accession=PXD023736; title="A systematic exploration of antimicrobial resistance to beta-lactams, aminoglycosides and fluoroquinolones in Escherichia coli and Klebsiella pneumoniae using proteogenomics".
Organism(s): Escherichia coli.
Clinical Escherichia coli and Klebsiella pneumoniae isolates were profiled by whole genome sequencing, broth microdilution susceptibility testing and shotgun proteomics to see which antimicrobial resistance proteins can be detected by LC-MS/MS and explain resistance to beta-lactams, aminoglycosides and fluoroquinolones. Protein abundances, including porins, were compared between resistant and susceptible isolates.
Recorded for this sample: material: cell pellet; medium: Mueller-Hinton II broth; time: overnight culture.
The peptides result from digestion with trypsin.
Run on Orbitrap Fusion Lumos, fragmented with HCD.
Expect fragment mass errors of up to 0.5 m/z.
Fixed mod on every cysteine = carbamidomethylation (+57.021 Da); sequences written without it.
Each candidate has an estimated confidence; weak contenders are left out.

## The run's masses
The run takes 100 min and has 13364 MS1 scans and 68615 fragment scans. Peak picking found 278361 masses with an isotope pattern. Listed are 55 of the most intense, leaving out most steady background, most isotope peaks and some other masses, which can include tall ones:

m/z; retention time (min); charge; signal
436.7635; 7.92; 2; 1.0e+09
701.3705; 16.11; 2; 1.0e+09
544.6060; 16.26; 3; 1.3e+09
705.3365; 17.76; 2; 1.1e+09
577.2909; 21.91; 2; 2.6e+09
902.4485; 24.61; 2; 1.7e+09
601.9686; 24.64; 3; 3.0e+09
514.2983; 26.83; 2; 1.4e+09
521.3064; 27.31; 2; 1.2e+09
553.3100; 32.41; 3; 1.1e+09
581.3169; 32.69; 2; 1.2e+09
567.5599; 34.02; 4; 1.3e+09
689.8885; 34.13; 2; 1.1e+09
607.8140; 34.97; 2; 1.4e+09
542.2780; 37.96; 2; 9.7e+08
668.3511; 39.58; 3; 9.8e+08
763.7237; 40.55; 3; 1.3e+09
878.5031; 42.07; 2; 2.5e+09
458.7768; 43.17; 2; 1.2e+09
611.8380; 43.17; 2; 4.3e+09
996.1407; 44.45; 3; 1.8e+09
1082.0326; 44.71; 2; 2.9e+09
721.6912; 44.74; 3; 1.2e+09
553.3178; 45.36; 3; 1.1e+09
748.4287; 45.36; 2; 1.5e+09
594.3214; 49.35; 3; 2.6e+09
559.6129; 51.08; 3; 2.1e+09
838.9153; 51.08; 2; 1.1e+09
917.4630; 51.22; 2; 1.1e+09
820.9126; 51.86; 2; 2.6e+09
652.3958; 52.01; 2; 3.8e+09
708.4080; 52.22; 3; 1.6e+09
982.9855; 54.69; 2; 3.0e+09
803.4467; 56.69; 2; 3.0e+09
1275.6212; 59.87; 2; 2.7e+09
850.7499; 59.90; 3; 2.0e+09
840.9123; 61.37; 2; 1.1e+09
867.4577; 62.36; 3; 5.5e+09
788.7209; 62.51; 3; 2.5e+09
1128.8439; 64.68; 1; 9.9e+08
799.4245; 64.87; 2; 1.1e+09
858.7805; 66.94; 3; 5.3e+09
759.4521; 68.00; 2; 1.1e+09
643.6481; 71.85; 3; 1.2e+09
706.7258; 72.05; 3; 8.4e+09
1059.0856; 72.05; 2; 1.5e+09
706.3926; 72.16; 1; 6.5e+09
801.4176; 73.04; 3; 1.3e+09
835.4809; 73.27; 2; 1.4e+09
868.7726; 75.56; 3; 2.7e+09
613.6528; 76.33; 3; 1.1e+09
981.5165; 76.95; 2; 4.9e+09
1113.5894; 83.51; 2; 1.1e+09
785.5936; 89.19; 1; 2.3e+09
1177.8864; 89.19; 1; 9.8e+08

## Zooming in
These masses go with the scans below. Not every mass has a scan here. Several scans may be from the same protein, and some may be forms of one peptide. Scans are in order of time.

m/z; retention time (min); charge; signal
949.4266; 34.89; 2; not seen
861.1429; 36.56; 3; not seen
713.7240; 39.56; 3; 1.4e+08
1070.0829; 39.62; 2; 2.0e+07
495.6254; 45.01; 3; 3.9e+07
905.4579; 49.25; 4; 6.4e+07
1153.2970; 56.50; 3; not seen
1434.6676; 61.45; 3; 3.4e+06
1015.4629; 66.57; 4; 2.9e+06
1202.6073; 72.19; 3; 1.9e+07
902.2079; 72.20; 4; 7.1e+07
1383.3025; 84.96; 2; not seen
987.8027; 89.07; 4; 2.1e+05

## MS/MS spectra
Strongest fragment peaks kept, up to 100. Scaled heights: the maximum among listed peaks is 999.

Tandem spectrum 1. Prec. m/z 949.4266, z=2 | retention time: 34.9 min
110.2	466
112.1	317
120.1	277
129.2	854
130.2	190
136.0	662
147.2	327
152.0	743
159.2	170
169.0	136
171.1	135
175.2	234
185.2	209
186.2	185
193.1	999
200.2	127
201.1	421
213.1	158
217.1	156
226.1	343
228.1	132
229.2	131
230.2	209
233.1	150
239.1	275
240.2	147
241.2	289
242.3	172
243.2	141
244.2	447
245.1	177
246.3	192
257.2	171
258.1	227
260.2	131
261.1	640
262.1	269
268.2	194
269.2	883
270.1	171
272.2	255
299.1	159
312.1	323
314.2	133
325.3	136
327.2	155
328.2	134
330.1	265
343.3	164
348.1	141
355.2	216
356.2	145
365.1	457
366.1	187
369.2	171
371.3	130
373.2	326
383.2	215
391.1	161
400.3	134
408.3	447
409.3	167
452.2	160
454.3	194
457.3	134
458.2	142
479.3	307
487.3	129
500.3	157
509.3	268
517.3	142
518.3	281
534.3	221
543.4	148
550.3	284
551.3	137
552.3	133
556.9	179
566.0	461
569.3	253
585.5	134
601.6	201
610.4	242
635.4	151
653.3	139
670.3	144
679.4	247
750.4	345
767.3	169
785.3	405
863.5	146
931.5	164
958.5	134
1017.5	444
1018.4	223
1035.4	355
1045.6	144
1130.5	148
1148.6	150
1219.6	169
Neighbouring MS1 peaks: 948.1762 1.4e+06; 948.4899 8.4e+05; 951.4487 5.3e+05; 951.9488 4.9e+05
Proposed sequence: HMNADTDYSIAEAAFNK
Reliability: firm, 99%
Runners-up: n/a
From: Maltose/maltodextrin-binding periplasmic protein (malE, P0AEY0)
Interpreted peaks:
m/z 120.1: imm. F
m/z 129.2: y1-H2O
m/z 136.0: imm. Y
m/z 147.2: y1
m/z 241.2: a2
m/z 244.2: y2-NH3
m/z 261.1: y2
m/z 269.2: b2
m/z 355.2: a3
m/z 365.1: b3-H2O
m/z 383.2: b3
m/z 408.3: y3
m/z 409.3: y3 M+1
m/z 454.3: b4
m/z 479.3: y4
m/z 550.3: y5
m/z 569.3: b5
m/z 653.3: b6-NH3
m/z 670.3: b6
m/z 679.4: y6
m/z 750.4: y7
m/z 767.3: b7-H2O
m/z 785.3: b7
m/z 863.5: y8
m/z 1035.4: b9
m/z 1130.5: b10-H2O
m/z 1148.6: b10
m/z 1219.6: b11

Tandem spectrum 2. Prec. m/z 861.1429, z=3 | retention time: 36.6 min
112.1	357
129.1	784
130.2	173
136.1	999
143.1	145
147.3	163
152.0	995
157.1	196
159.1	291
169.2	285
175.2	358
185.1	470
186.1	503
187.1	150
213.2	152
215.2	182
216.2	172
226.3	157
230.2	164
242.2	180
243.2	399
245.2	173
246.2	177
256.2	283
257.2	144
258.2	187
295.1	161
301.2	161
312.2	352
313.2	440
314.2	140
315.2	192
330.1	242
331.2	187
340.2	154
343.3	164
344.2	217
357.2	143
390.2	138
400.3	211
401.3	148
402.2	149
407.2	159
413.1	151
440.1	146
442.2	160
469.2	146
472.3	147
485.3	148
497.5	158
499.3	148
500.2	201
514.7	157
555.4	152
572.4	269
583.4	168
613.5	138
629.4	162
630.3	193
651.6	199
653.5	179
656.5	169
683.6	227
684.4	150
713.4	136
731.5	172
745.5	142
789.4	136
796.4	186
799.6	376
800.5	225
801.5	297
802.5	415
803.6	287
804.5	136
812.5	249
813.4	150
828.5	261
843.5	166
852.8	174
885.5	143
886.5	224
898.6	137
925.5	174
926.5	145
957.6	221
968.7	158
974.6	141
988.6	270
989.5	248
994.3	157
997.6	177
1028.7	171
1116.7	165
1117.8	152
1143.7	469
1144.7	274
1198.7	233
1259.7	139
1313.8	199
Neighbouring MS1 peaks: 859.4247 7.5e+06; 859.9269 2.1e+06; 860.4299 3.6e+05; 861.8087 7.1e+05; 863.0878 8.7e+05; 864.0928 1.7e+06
Proposed sequence: GQPSKPFVGVLSAGIN[Deamidated]AASPNKELAK
Reliability: good, 95%
Runners-up: n/a
From: Maltose/maltodextrin-binding periplasmic protein (malE, P0AEY0)
Interpreted peaks:
m/z 129.1: y1-H2O
m/z 147.3: y1
m/z 169.2: b2-NH3
m/z 186.1: b2
m/z 313.2: y3-H2O
m/z 499.3: b10²⁺
m/z 799.6: y7
m/z 800.5: y7 M+1
m/z 886.5: y8
m/z 898.6: b9
m/z 957.6: y9
m/z 994.3: y20²⁺
m/z 997.6: b10 or b21²⁺
m/z 1028.7: y10
m/z 1143.7: y11
m/z 1144.7: y11 M+1
m/z 1198.7: y24²⁺
m/z 1313.8: y13

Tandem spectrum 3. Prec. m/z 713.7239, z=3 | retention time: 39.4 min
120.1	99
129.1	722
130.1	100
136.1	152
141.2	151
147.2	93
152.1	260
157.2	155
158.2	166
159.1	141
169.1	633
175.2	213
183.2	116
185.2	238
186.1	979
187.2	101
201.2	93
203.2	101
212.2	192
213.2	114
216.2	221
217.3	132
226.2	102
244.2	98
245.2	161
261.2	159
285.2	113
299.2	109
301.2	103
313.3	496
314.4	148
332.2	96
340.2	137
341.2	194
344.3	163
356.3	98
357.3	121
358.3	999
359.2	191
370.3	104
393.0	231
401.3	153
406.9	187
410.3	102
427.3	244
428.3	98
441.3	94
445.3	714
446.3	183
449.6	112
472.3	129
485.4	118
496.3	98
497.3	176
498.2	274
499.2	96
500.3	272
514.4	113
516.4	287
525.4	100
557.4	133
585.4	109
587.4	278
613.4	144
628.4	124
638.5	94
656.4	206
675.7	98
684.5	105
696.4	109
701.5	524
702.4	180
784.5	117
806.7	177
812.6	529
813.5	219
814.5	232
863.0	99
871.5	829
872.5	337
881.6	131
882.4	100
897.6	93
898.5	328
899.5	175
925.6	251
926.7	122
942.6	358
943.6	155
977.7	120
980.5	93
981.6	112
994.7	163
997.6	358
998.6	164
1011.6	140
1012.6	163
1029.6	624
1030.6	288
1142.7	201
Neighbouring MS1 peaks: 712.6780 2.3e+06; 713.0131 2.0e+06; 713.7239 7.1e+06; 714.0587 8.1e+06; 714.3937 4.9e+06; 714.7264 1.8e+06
Relative to scan 2, this peptide measures about 442.26 Da lighter. Shared peaks include scan 2's b2, b9 and y1. Moved by the same mass, divided by the ion's charge: scan 2's y11 to 701.5 (y7 here), y13 to 871.5 (y9 here), y24²⁺ to 977.7 (y20²⁺ here).
Proposed sequence: GQPSKPFVGVLSAGINAASPNK
Reliability: firm, 99%
Runners-up: n/a
From: Maltose/maltodextrin-binding periplasmic protein (malE, P0AEY0)
Interpreted peaks:
m/z 120.1: imm. F
m/z 129.1: y1-H2O
m/z 147.2: y1
m/z 158.2: a2
m/z 169.1: b2-NH3
m/z 186.1: b2
m/z 244.2: y2-NH3
m/z 261.2: y2
m/z 340.2: y3-H2O
m/z 341.2: y3-NH3
m/z 358.3: y3
m/z 359.2: y3 M+1
m/z 370.3: b4
m/z 427.3: y4-H2O
m/z 445.3: y4
m/z 446.3: y4 M+1
m/z 516.4: y5
m/z 587.4: y6
m/z 701.5: y7
m/z 702.4: y7 M+1
m/z 812.6: b17²⁺
m/z 814.5: y8
m/z 871.5: y9
m/z 872.5: y9 M+1
m/z 881.6: b9-NH3
m/z 898.5: b9
m/z 899.5: b9 M+1
m/z 942.6: y10
m/z 943.6: y10 M+1
m/z 977.7: y20²⁺
m/z 980.5: b10-NH3
m/z 997.6: b10
m/z 998.6: b10 M+1
m/z 1029.6: y11
m/z 1030.6: y11 M+1
m/z 1142.7: y12

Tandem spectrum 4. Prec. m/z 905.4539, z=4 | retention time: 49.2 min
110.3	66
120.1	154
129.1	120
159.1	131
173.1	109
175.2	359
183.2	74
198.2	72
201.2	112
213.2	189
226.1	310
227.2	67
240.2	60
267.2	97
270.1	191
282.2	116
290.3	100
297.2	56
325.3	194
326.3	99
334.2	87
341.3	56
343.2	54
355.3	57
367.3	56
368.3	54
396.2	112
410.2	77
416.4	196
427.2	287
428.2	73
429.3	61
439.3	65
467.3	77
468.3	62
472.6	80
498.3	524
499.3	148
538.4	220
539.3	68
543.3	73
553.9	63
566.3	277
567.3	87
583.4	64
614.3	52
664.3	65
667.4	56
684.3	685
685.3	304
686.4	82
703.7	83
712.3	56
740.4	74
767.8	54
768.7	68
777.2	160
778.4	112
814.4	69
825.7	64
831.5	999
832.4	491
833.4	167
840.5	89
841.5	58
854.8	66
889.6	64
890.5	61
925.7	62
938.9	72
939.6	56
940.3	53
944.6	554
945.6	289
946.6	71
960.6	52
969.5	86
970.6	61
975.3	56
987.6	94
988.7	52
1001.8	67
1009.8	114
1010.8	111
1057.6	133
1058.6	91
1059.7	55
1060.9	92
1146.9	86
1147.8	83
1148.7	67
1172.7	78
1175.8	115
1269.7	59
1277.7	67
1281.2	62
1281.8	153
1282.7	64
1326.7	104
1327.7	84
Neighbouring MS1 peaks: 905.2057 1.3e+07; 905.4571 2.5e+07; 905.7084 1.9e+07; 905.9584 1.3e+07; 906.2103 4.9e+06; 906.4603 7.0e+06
Proposed sequence: VTVEHPDKLEEKFPQVAATGDGPDIIFWAHDR picked at isotope +1
Reliability: tentative, 55%
Runners-up: VTVEHPDKLEEKFPQ[Deamidated]VAATGDGPDIIFWAHDR (speculative, 20%)
The extra dalton could be deamidation or an isotope peak.
From: Maltose/maltodextrin-binding periplasmic protein (malE, P0AEY0), if the peptide is right
Interpreted peaks for the first candidate:
m/z 120.1: imm. F
m/z 159.1: imm. W
m/z 173.1: a2
m/z 175.2: y1
m/z 183.2: b2-H2O
m/z 201.2: b2
m/z 282.2: b3-H2O
m/z 290.3: y2
m/z 410.2: y3-NH3
m/z 416.4: y6²⁺
m/z 427.2: y3
m/z 428.2: y3 M+1
m/z 498.3: y4
m/z 499.3: y4 M+1
m/z 538.4: a5
m/z 566.3: b5
m/z 567.3: b5 M+1
m/z 667.4: y5-NH3
m/z 684.3: y5
m/z 685.3: y5 M+1
m/z 703.7: b12²⁺
m/z 777.2: b13²⁺
m/z 814.4: y6-NH3
m/z 831.5: y6
m/z 832.4: y6 M+1
m/z 938.9: b16²⁺
m/z 944.6: y7
m/z 945.6: y7 M+1
m/z 1057.6: y8
m/z 1058.6: y8 M+1
m/z 1060.9: b19²⁺
m/z 1146.9: b21²⁺
m/z 1172.7: y9
m/z 1269.7: y10
m/z 1277.7: b11
m/z 1281.2: b24²⁺
m/z 1326.7: y11
m/z 1327.7: y11 M+1

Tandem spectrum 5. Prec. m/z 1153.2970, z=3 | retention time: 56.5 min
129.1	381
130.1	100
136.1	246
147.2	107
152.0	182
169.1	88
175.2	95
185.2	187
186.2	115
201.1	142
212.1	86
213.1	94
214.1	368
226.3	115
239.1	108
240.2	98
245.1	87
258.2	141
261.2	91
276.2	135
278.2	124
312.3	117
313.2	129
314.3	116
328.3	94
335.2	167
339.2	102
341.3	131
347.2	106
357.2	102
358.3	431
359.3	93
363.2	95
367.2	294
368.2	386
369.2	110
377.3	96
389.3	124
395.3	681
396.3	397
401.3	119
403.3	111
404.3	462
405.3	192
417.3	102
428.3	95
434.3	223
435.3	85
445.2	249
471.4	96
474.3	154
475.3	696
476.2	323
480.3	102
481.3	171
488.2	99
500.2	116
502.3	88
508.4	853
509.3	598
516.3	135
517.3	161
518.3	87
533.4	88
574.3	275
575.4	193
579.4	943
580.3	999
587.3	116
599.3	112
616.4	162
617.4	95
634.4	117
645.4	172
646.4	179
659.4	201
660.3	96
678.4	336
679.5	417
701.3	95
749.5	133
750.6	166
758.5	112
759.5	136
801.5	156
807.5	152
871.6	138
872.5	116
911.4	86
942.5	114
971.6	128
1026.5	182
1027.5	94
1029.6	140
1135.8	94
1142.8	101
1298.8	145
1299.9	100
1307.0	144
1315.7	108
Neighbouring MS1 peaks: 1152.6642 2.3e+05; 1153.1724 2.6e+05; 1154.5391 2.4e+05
Compared with scan 3, the neutral mass is about 1318.72 Da heavier. Recurring here: scan 3's y4, y5, y6, y7, y9, y10, y11 and y12.
Proposed sequence: VNYGVTVLPTFKGQPSKPFVGVLSAGINAASPNK
Reliability: firm, 99%
Runners-up: n/a
From: Maltose/maltodextrin-binding periplasmic protein (malE, P0AEY0)
Interpreted peaks:
m/z 129.1: y1-H2O
m/z 136.1: imm. Y
m/z 147.2: y1
m/z 214.1: b2
m/z 261.2: y2
m/z 358.3: y3
m/z 359.3: y3 M+1
m/z 377.3: b3
m/z 434.3: b4
m/z 435.3: b4 M+1
m/z 445.2: y4
m/z 516.3: y5
m/z 533.4: b5
m/z 587.3: y6
m/z 616.4: b6-H2O
m/z 634.4: b6
m/z 701.3: y7
m/z 801.5: b15²⁺
m/z 871.6: y9
m/z 942.5: y10
m/z 1026.5: b10-H2O
m/z 1027.5: b10-H2O M+1
m/z 1029.6: y11
m/z 1142.8: y12
m/z 1298.8: y14
m/z 1299.9: y14 M+1
m/z 1307.0: y26²⁺

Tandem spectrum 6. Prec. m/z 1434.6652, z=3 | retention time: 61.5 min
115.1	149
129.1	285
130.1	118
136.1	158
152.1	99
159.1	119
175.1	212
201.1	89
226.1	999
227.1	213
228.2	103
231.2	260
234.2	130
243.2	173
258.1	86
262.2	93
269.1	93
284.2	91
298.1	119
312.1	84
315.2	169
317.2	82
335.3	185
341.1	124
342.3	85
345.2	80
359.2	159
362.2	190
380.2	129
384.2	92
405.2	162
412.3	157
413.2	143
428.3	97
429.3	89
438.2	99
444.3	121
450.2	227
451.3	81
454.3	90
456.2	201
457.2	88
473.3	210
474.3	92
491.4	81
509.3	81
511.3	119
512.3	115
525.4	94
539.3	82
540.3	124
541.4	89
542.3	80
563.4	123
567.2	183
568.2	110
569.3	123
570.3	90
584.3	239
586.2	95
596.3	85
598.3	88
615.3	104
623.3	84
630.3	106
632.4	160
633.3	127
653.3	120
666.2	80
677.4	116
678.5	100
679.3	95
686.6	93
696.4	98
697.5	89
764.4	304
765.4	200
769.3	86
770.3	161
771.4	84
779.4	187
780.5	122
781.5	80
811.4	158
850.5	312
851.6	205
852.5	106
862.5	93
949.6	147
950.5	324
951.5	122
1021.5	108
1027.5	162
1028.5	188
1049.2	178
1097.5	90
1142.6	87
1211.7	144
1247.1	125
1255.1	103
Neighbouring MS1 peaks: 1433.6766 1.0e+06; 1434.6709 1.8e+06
Proposed sequence: NKHMNADTDYSIAEAAFNKGETAMTINGPWAWSNIDTSK picked at isotope +2
Reliability: tentative, 50%
Runners-up: NKHMNADTDYSIAEAAFNKGETAMTIN[Deamidated]GPWAWSNIDTSK picked at isotope +1 (speculative, 35%)
The extra dalton could be deamidation or an isotope peak.
From: Maltose/maltodextrin-binding periplasmic protein (malE, P0AEY0), if the peptide is right
Interpreted peaks for the first candidate:
m/z 129.1: y1-H2O
m/z 136.1: imm. Y
m/z 159.1: imm. W
m/z 234.2: y2
m/z 243.2: b2
m/z 317.2: y3-H2O
m/z 335.3: y3
m/z 380.2: b3
m/z 450.2: y4
m/z 451.3: y4 M+1
m/z 511.3: b4
m/z 563.4: y5
m/z 677.4: y6
m/z 696.4: b6
m/z 764.4: y7
m/z 811.4: b7
m/z 950.5: y8
m/z 951.5: y8 M+1
m/z 1021.5: y9
m/z 1027.5: b9

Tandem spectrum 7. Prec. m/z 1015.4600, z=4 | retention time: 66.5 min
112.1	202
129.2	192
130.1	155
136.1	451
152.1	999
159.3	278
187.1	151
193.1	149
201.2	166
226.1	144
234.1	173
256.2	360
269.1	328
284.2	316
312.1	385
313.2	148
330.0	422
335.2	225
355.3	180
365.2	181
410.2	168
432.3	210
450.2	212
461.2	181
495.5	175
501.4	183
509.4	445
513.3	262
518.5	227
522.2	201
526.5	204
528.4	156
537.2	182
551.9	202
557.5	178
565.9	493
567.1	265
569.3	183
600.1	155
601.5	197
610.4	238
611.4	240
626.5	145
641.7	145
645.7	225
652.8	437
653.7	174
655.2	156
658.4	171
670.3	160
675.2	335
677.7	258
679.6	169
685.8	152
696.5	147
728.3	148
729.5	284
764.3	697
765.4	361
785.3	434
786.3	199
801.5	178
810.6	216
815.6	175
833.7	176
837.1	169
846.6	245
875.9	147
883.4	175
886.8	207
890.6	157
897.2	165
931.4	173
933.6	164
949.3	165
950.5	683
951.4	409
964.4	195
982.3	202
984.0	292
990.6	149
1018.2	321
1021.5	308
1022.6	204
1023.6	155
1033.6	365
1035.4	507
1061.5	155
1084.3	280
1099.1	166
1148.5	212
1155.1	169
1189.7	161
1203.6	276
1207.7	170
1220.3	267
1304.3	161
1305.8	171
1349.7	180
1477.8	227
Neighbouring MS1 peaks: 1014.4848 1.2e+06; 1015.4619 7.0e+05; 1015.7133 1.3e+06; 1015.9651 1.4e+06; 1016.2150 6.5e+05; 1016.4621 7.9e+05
Proposed sequence: HMNADTDYSIAEAAFNKGETAMTIN[Deamidated]GPWAWSNIDTSK
Reliability: tentative, 45%
Runners-up: HMNADTDYSIAEAAFN[Deamidated]KGETAMTINGPWAWSNIDTSK (speculative, 15%)
The site of the modification is ambiguous.
From: Maltose/maltodextrin-binding periplasmic protein (malE, P0AEY0), if the peptide is right
Interpreted peaks for the first candidate:
m/z 136.1: imm. Y
m/z 234.1: y2
m/z 269.1: b2
m/z 335.2: y3
m/z 365.2: b3-H2O
m/z 432.3: y4-H2O
m/z 450.2: y4
m/z 518.5: b9²⁺
m/z 569.3: b5
m/z 610.4: b11²⁺
m/z 652.8: y11²⁺
m/z 670.3: b6
m/z 675.2: b12²⁺
m/z 764.3: y7
m/z 765.4: y7 M+1
m/z 785.3: b7
m/z 786.3: b7 M+1
m/z 950.5: y8
m/z 951.4: y8 M+1
m/z 1021.5: y9
m/z 1022.6: y9 M+1
m/z 1033.6: b19²⁺
m/z 1035.4: b9
m/z 1084.3: b20²⁺
m/z 1148.5: b10
m/z 1207.7: y10
m/z 1349.7: b25²⁺

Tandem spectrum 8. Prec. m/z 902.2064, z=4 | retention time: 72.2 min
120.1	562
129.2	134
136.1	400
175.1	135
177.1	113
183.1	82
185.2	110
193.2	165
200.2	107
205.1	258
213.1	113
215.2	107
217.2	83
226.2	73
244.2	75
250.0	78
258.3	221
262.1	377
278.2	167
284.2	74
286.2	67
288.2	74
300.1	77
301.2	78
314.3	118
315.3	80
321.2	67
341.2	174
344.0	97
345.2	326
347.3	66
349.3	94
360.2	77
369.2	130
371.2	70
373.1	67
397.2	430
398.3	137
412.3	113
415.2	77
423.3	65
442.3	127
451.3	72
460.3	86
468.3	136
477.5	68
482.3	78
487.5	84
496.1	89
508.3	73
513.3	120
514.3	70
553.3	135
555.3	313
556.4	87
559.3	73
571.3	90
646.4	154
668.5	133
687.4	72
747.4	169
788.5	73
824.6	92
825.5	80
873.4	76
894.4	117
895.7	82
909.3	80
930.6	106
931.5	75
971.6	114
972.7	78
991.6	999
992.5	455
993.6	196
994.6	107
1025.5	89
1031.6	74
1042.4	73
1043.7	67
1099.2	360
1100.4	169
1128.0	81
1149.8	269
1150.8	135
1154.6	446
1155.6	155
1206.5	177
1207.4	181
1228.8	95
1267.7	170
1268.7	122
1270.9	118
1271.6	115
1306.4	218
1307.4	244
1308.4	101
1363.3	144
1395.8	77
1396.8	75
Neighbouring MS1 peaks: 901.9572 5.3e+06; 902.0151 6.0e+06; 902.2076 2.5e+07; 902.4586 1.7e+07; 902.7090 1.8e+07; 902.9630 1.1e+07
Proposed sequence: FGGYAQSGLLAEITPDKAFQ[Deamidated]DKLYPFTWDAVR
Reliability: fair, 65%
Runners-up: FGGYAQSGLLAEITPDKAFQDKLYPFTWDAVR picked at isotope +1 (speculative, 15%)
The extra dalton could be deamidation or an isotope peak.
From: Maltose/maltodextrin-binding periplasmic protein (malE, P0AEY0), if the peptide is right
Interpreted peaks for the first candidate:
m/z 120.1: imm. F
m/z 136.1: imm. Y
m/z 175.1: y1
m/z 177.1: a2
m/z 205.1: b2
m/z 244.2: b3-H2O
m/z 262.1: b3
m/z 345.2: y3
m/z 397.2: a4
m/z 460.3: y4
m/z 496.1: b5
m/z 646.4: y5
m/z 747.4: y6
m/z 894.4: y7
m/z 909.3: y23³⁺
m/z 991.6: y8
m/z 992.5: y8 M+1
m/z 1099.2: y18²⁺
m/z 1154.6: y9
m/z 1155.6: y9 M+1
m/z 1206.5: y20²⁺
m/z 1267.7: y10
m/z 1268.7: y10 M+1
m/z 1271.6: y21²⁺
m/z 1363.3: y23²⁺
m/z 1395.8: y11
m/z 1396.8: y11 M+1

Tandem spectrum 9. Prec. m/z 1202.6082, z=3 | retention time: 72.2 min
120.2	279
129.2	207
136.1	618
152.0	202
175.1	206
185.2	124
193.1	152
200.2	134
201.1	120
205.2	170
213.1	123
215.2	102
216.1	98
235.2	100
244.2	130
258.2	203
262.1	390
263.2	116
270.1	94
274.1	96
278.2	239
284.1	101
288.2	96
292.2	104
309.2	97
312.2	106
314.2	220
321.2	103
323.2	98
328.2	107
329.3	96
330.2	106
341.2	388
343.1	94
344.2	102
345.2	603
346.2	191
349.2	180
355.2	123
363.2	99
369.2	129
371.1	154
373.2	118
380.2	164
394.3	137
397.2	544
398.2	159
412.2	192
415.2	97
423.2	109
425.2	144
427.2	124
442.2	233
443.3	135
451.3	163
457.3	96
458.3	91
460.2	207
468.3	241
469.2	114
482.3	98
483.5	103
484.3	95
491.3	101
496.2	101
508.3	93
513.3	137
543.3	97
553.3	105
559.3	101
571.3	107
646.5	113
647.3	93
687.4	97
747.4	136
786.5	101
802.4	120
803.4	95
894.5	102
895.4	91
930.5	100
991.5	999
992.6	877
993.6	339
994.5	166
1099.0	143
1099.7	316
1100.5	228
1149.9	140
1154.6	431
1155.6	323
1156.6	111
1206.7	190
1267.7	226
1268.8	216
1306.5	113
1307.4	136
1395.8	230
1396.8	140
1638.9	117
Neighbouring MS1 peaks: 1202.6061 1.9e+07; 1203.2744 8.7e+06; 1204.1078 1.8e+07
Proposed sequence: FGGYAQSGLLAEITPDKAFQDKLYPFTWDAVR picked at isotope +1
Reliability: tentative, 45%
Runners-up: FGGYAQSGLLAEITPDKAFQ[Deamidated]DKLYPFTWDAVR (speculative, 25%)
The extra dalton could be deamidation or an isotope peak.
From: Maltose/maltodextrin-binding periplasmic protein (malE, P0AEY0), if the peptide is right
Interpreted peaks for the first candidate:
m/z 120.2: imm. F
m/z 136.1: imm. Y
m/z 175.1: y1
m/z 205.2: b2
m/z 244.2: b3-H2O
m/z 262.1: b3
m/z 274.1: y2
m/z 345.2: y3
m/z 397.2: a4
m/z 425.2: b4
m/z 442.2: y4-H2O
m/z 460.2: y4
m/z 468.3: a5
m/z 496.2: b5
m/z 646.5: y5
m/z 747.4: y6
m/z 894.5: y7
m/z 991.5: y8
m/z 1149.9: y19²⁺
m/z 1154.6: y9
m/z 1155.6: y9 M+1
m/z 1267.7: y10
m/z 1268.8: y10 M+1
m/z 1395.8: y11
m/z 1396.8: y11 M+1
m/z 1638.9: y13

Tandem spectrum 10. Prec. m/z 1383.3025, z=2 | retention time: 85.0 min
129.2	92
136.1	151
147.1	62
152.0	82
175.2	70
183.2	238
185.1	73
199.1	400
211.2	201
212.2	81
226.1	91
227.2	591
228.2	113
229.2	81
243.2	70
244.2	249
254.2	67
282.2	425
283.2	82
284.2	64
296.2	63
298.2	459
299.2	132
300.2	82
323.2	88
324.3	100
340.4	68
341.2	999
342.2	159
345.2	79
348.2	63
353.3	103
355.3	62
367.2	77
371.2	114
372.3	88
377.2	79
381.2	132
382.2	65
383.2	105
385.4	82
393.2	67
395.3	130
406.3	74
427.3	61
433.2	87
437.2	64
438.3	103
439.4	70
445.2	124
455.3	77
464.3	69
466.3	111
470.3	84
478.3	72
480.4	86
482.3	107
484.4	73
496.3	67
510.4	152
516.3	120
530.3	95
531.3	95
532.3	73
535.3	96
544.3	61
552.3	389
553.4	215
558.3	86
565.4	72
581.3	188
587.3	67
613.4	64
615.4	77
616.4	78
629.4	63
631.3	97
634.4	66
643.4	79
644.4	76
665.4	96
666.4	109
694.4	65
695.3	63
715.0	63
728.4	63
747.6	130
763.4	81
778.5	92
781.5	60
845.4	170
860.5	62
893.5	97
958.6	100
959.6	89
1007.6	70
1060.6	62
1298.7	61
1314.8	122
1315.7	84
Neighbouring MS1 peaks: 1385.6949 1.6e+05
Proposed sequence: LIAYPIAVEALSLIYNKDLLPNPPK
Reliability: firm, 99%
Runners-up: n/a
From: Maltose/maltodextrin-binding periplasmic protein (malE, P0AEY0)
Interpreted peaks:
m/z 129.2: y1-H2O
m/z 136.1: imm. Y
m/z 147.1: y1
m/z 199.1: a2
m/z 226.1: y2-H2O
m/z 227.2: b2
m/z 244.2: y2
m/z 298.2: b3
m/z 323.2: y3-H2O
m/z 324.3: y3-NH3
m/z 341.2: y3
m/z 433.2: a4
m/z 437.2: y4-H2O
m/z 438.3: y4-NH3
m/z 455.3: y4
m/z 530.3: a5
m/z 535.3: y5-NH3
m/z 552.3: y5
m/z 558.3: b5
m/z 643.4: a6
m/z 665.4: y6
m/z 778.5: y7
m/z 893.5: y8
m/z 1298.7: y11

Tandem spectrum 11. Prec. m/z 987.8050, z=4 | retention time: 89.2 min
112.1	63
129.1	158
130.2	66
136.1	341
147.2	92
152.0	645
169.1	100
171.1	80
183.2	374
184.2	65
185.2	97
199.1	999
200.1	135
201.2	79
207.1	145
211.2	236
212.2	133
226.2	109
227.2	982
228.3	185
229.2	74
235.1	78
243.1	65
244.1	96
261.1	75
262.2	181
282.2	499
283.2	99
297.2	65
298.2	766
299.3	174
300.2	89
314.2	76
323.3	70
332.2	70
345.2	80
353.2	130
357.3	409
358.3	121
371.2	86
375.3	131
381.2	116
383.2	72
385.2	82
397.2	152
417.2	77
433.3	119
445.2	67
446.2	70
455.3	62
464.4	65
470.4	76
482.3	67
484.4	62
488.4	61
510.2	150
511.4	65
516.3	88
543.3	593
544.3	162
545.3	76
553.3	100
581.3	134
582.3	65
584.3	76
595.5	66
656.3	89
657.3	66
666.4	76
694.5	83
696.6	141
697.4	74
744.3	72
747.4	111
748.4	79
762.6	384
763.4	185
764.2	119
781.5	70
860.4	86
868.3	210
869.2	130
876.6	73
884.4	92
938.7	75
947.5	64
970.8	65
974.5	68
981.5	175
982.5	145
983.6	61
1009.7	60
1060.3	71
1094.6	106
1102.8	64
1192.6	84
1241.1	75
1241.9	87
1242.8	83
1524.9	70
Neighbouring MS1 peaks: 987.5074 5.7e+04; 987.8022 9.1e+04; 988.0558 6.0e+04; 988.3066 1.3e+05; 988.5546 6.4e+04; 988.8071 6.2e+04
Against scan 10, the neutral mass is about 1182.60 Da heavier. Recurring here: that scan's b2, b3 and y1.
Proposed sequence: LIAYPIAVEALSLIYNKDLLPNPPKTWEEIPALDK
Reliability: good, 90%
Runners-up: n/a
From: Maltose/maltodextrin-binding periplasmic protein (malE, P0AEY0)
Interpreted peaks:
m/z 129.1: y1-H2O
m/z 136.1: imm. Y
m/z 147.2: y1
m/z 199.1: a2
m/z 227.2: b2
m/z 244.1: y2-H2O
m/z 262.2: y2
m/z 298.2: b3
m/z 357.3: y3-H2O
m/z 358.3: y3-H2O M+1
m/z 375.3: y3
m/z 433.3: a4
m/z 446.2: y4
m/z 543.3: y5
m/z 544.3: y5 M+1
m/z 656.3: y6
m/z 762.6: y13²⁺
m/z 868.3: y15²⁺
m/z 981.5: y17²⁺
m/z 1102.8: y19²⁺
m/z 1241.1: y21²⁺

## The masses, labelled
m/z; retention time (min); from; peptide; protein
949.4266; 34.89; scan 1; HMNADTDYSIAEAAFNK; malE
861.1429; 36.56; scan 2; GQPSKPFVGVLSAGIN[Deamidated]AASPNKELAK; malE
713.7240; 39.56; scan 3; GQPSKPFVGVLSAGINAASPNK; malE
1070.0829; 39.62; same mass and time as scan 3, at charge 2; GQPSKPFVGVLSAGINAASPNK; malE
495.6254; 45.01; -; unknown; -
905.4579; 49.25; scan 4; VTVEHPDKLEEKFPQVAATGDGPDIIFWAHDR picked at isotope +1 (uncertain); malE, if the peptide is right
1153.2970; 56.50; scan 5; VNYGVTVLPTFKGQPSKPFVGVLSAGINAASPNK; malE
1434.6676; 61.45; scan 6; NKHMNADTDYSIAEAAFNKGETAMTINGPWAWSNIDTSK picked at isotope +2 (only a guess); malE, if the peptide is right
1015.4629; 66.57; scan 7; HMNADTDYSIAEAAFNKGETAMTIN[Deamidated]GPWAWSNIDTSK (only a guess); malE, if the peptide is right
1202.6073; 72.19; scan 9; FGGYAQSGLLAEITPDKAFQDKLYPFTWDAVR picked at isotope +1 (only a guess); malE, if the peptide is right
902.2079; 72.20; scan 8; FGGYAQSGLLAEITPDKAFQ[Deamidated]DKLYPFTWDAVR (uncertain); malE, if the peptide is right
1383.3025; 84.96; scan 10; LIAYPIAVEALSLIYNKDLLPNPPK; malE
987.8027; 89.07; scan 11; LIAYPIAVEALSLIYNKDLLPNPPKTWEEIPALDK; malE

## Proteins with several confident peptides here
- Scans 1, 2, 3, 5, 10 and 11: 6 peptides of Maltose/maltodextrin-binding periplasmic protein (malE, P0AEY0). These scans cover residues 129-163, 229-245 and 266-303 of its 396 residues. Scans 4, 6, 7, 8 and 9 may belong here too.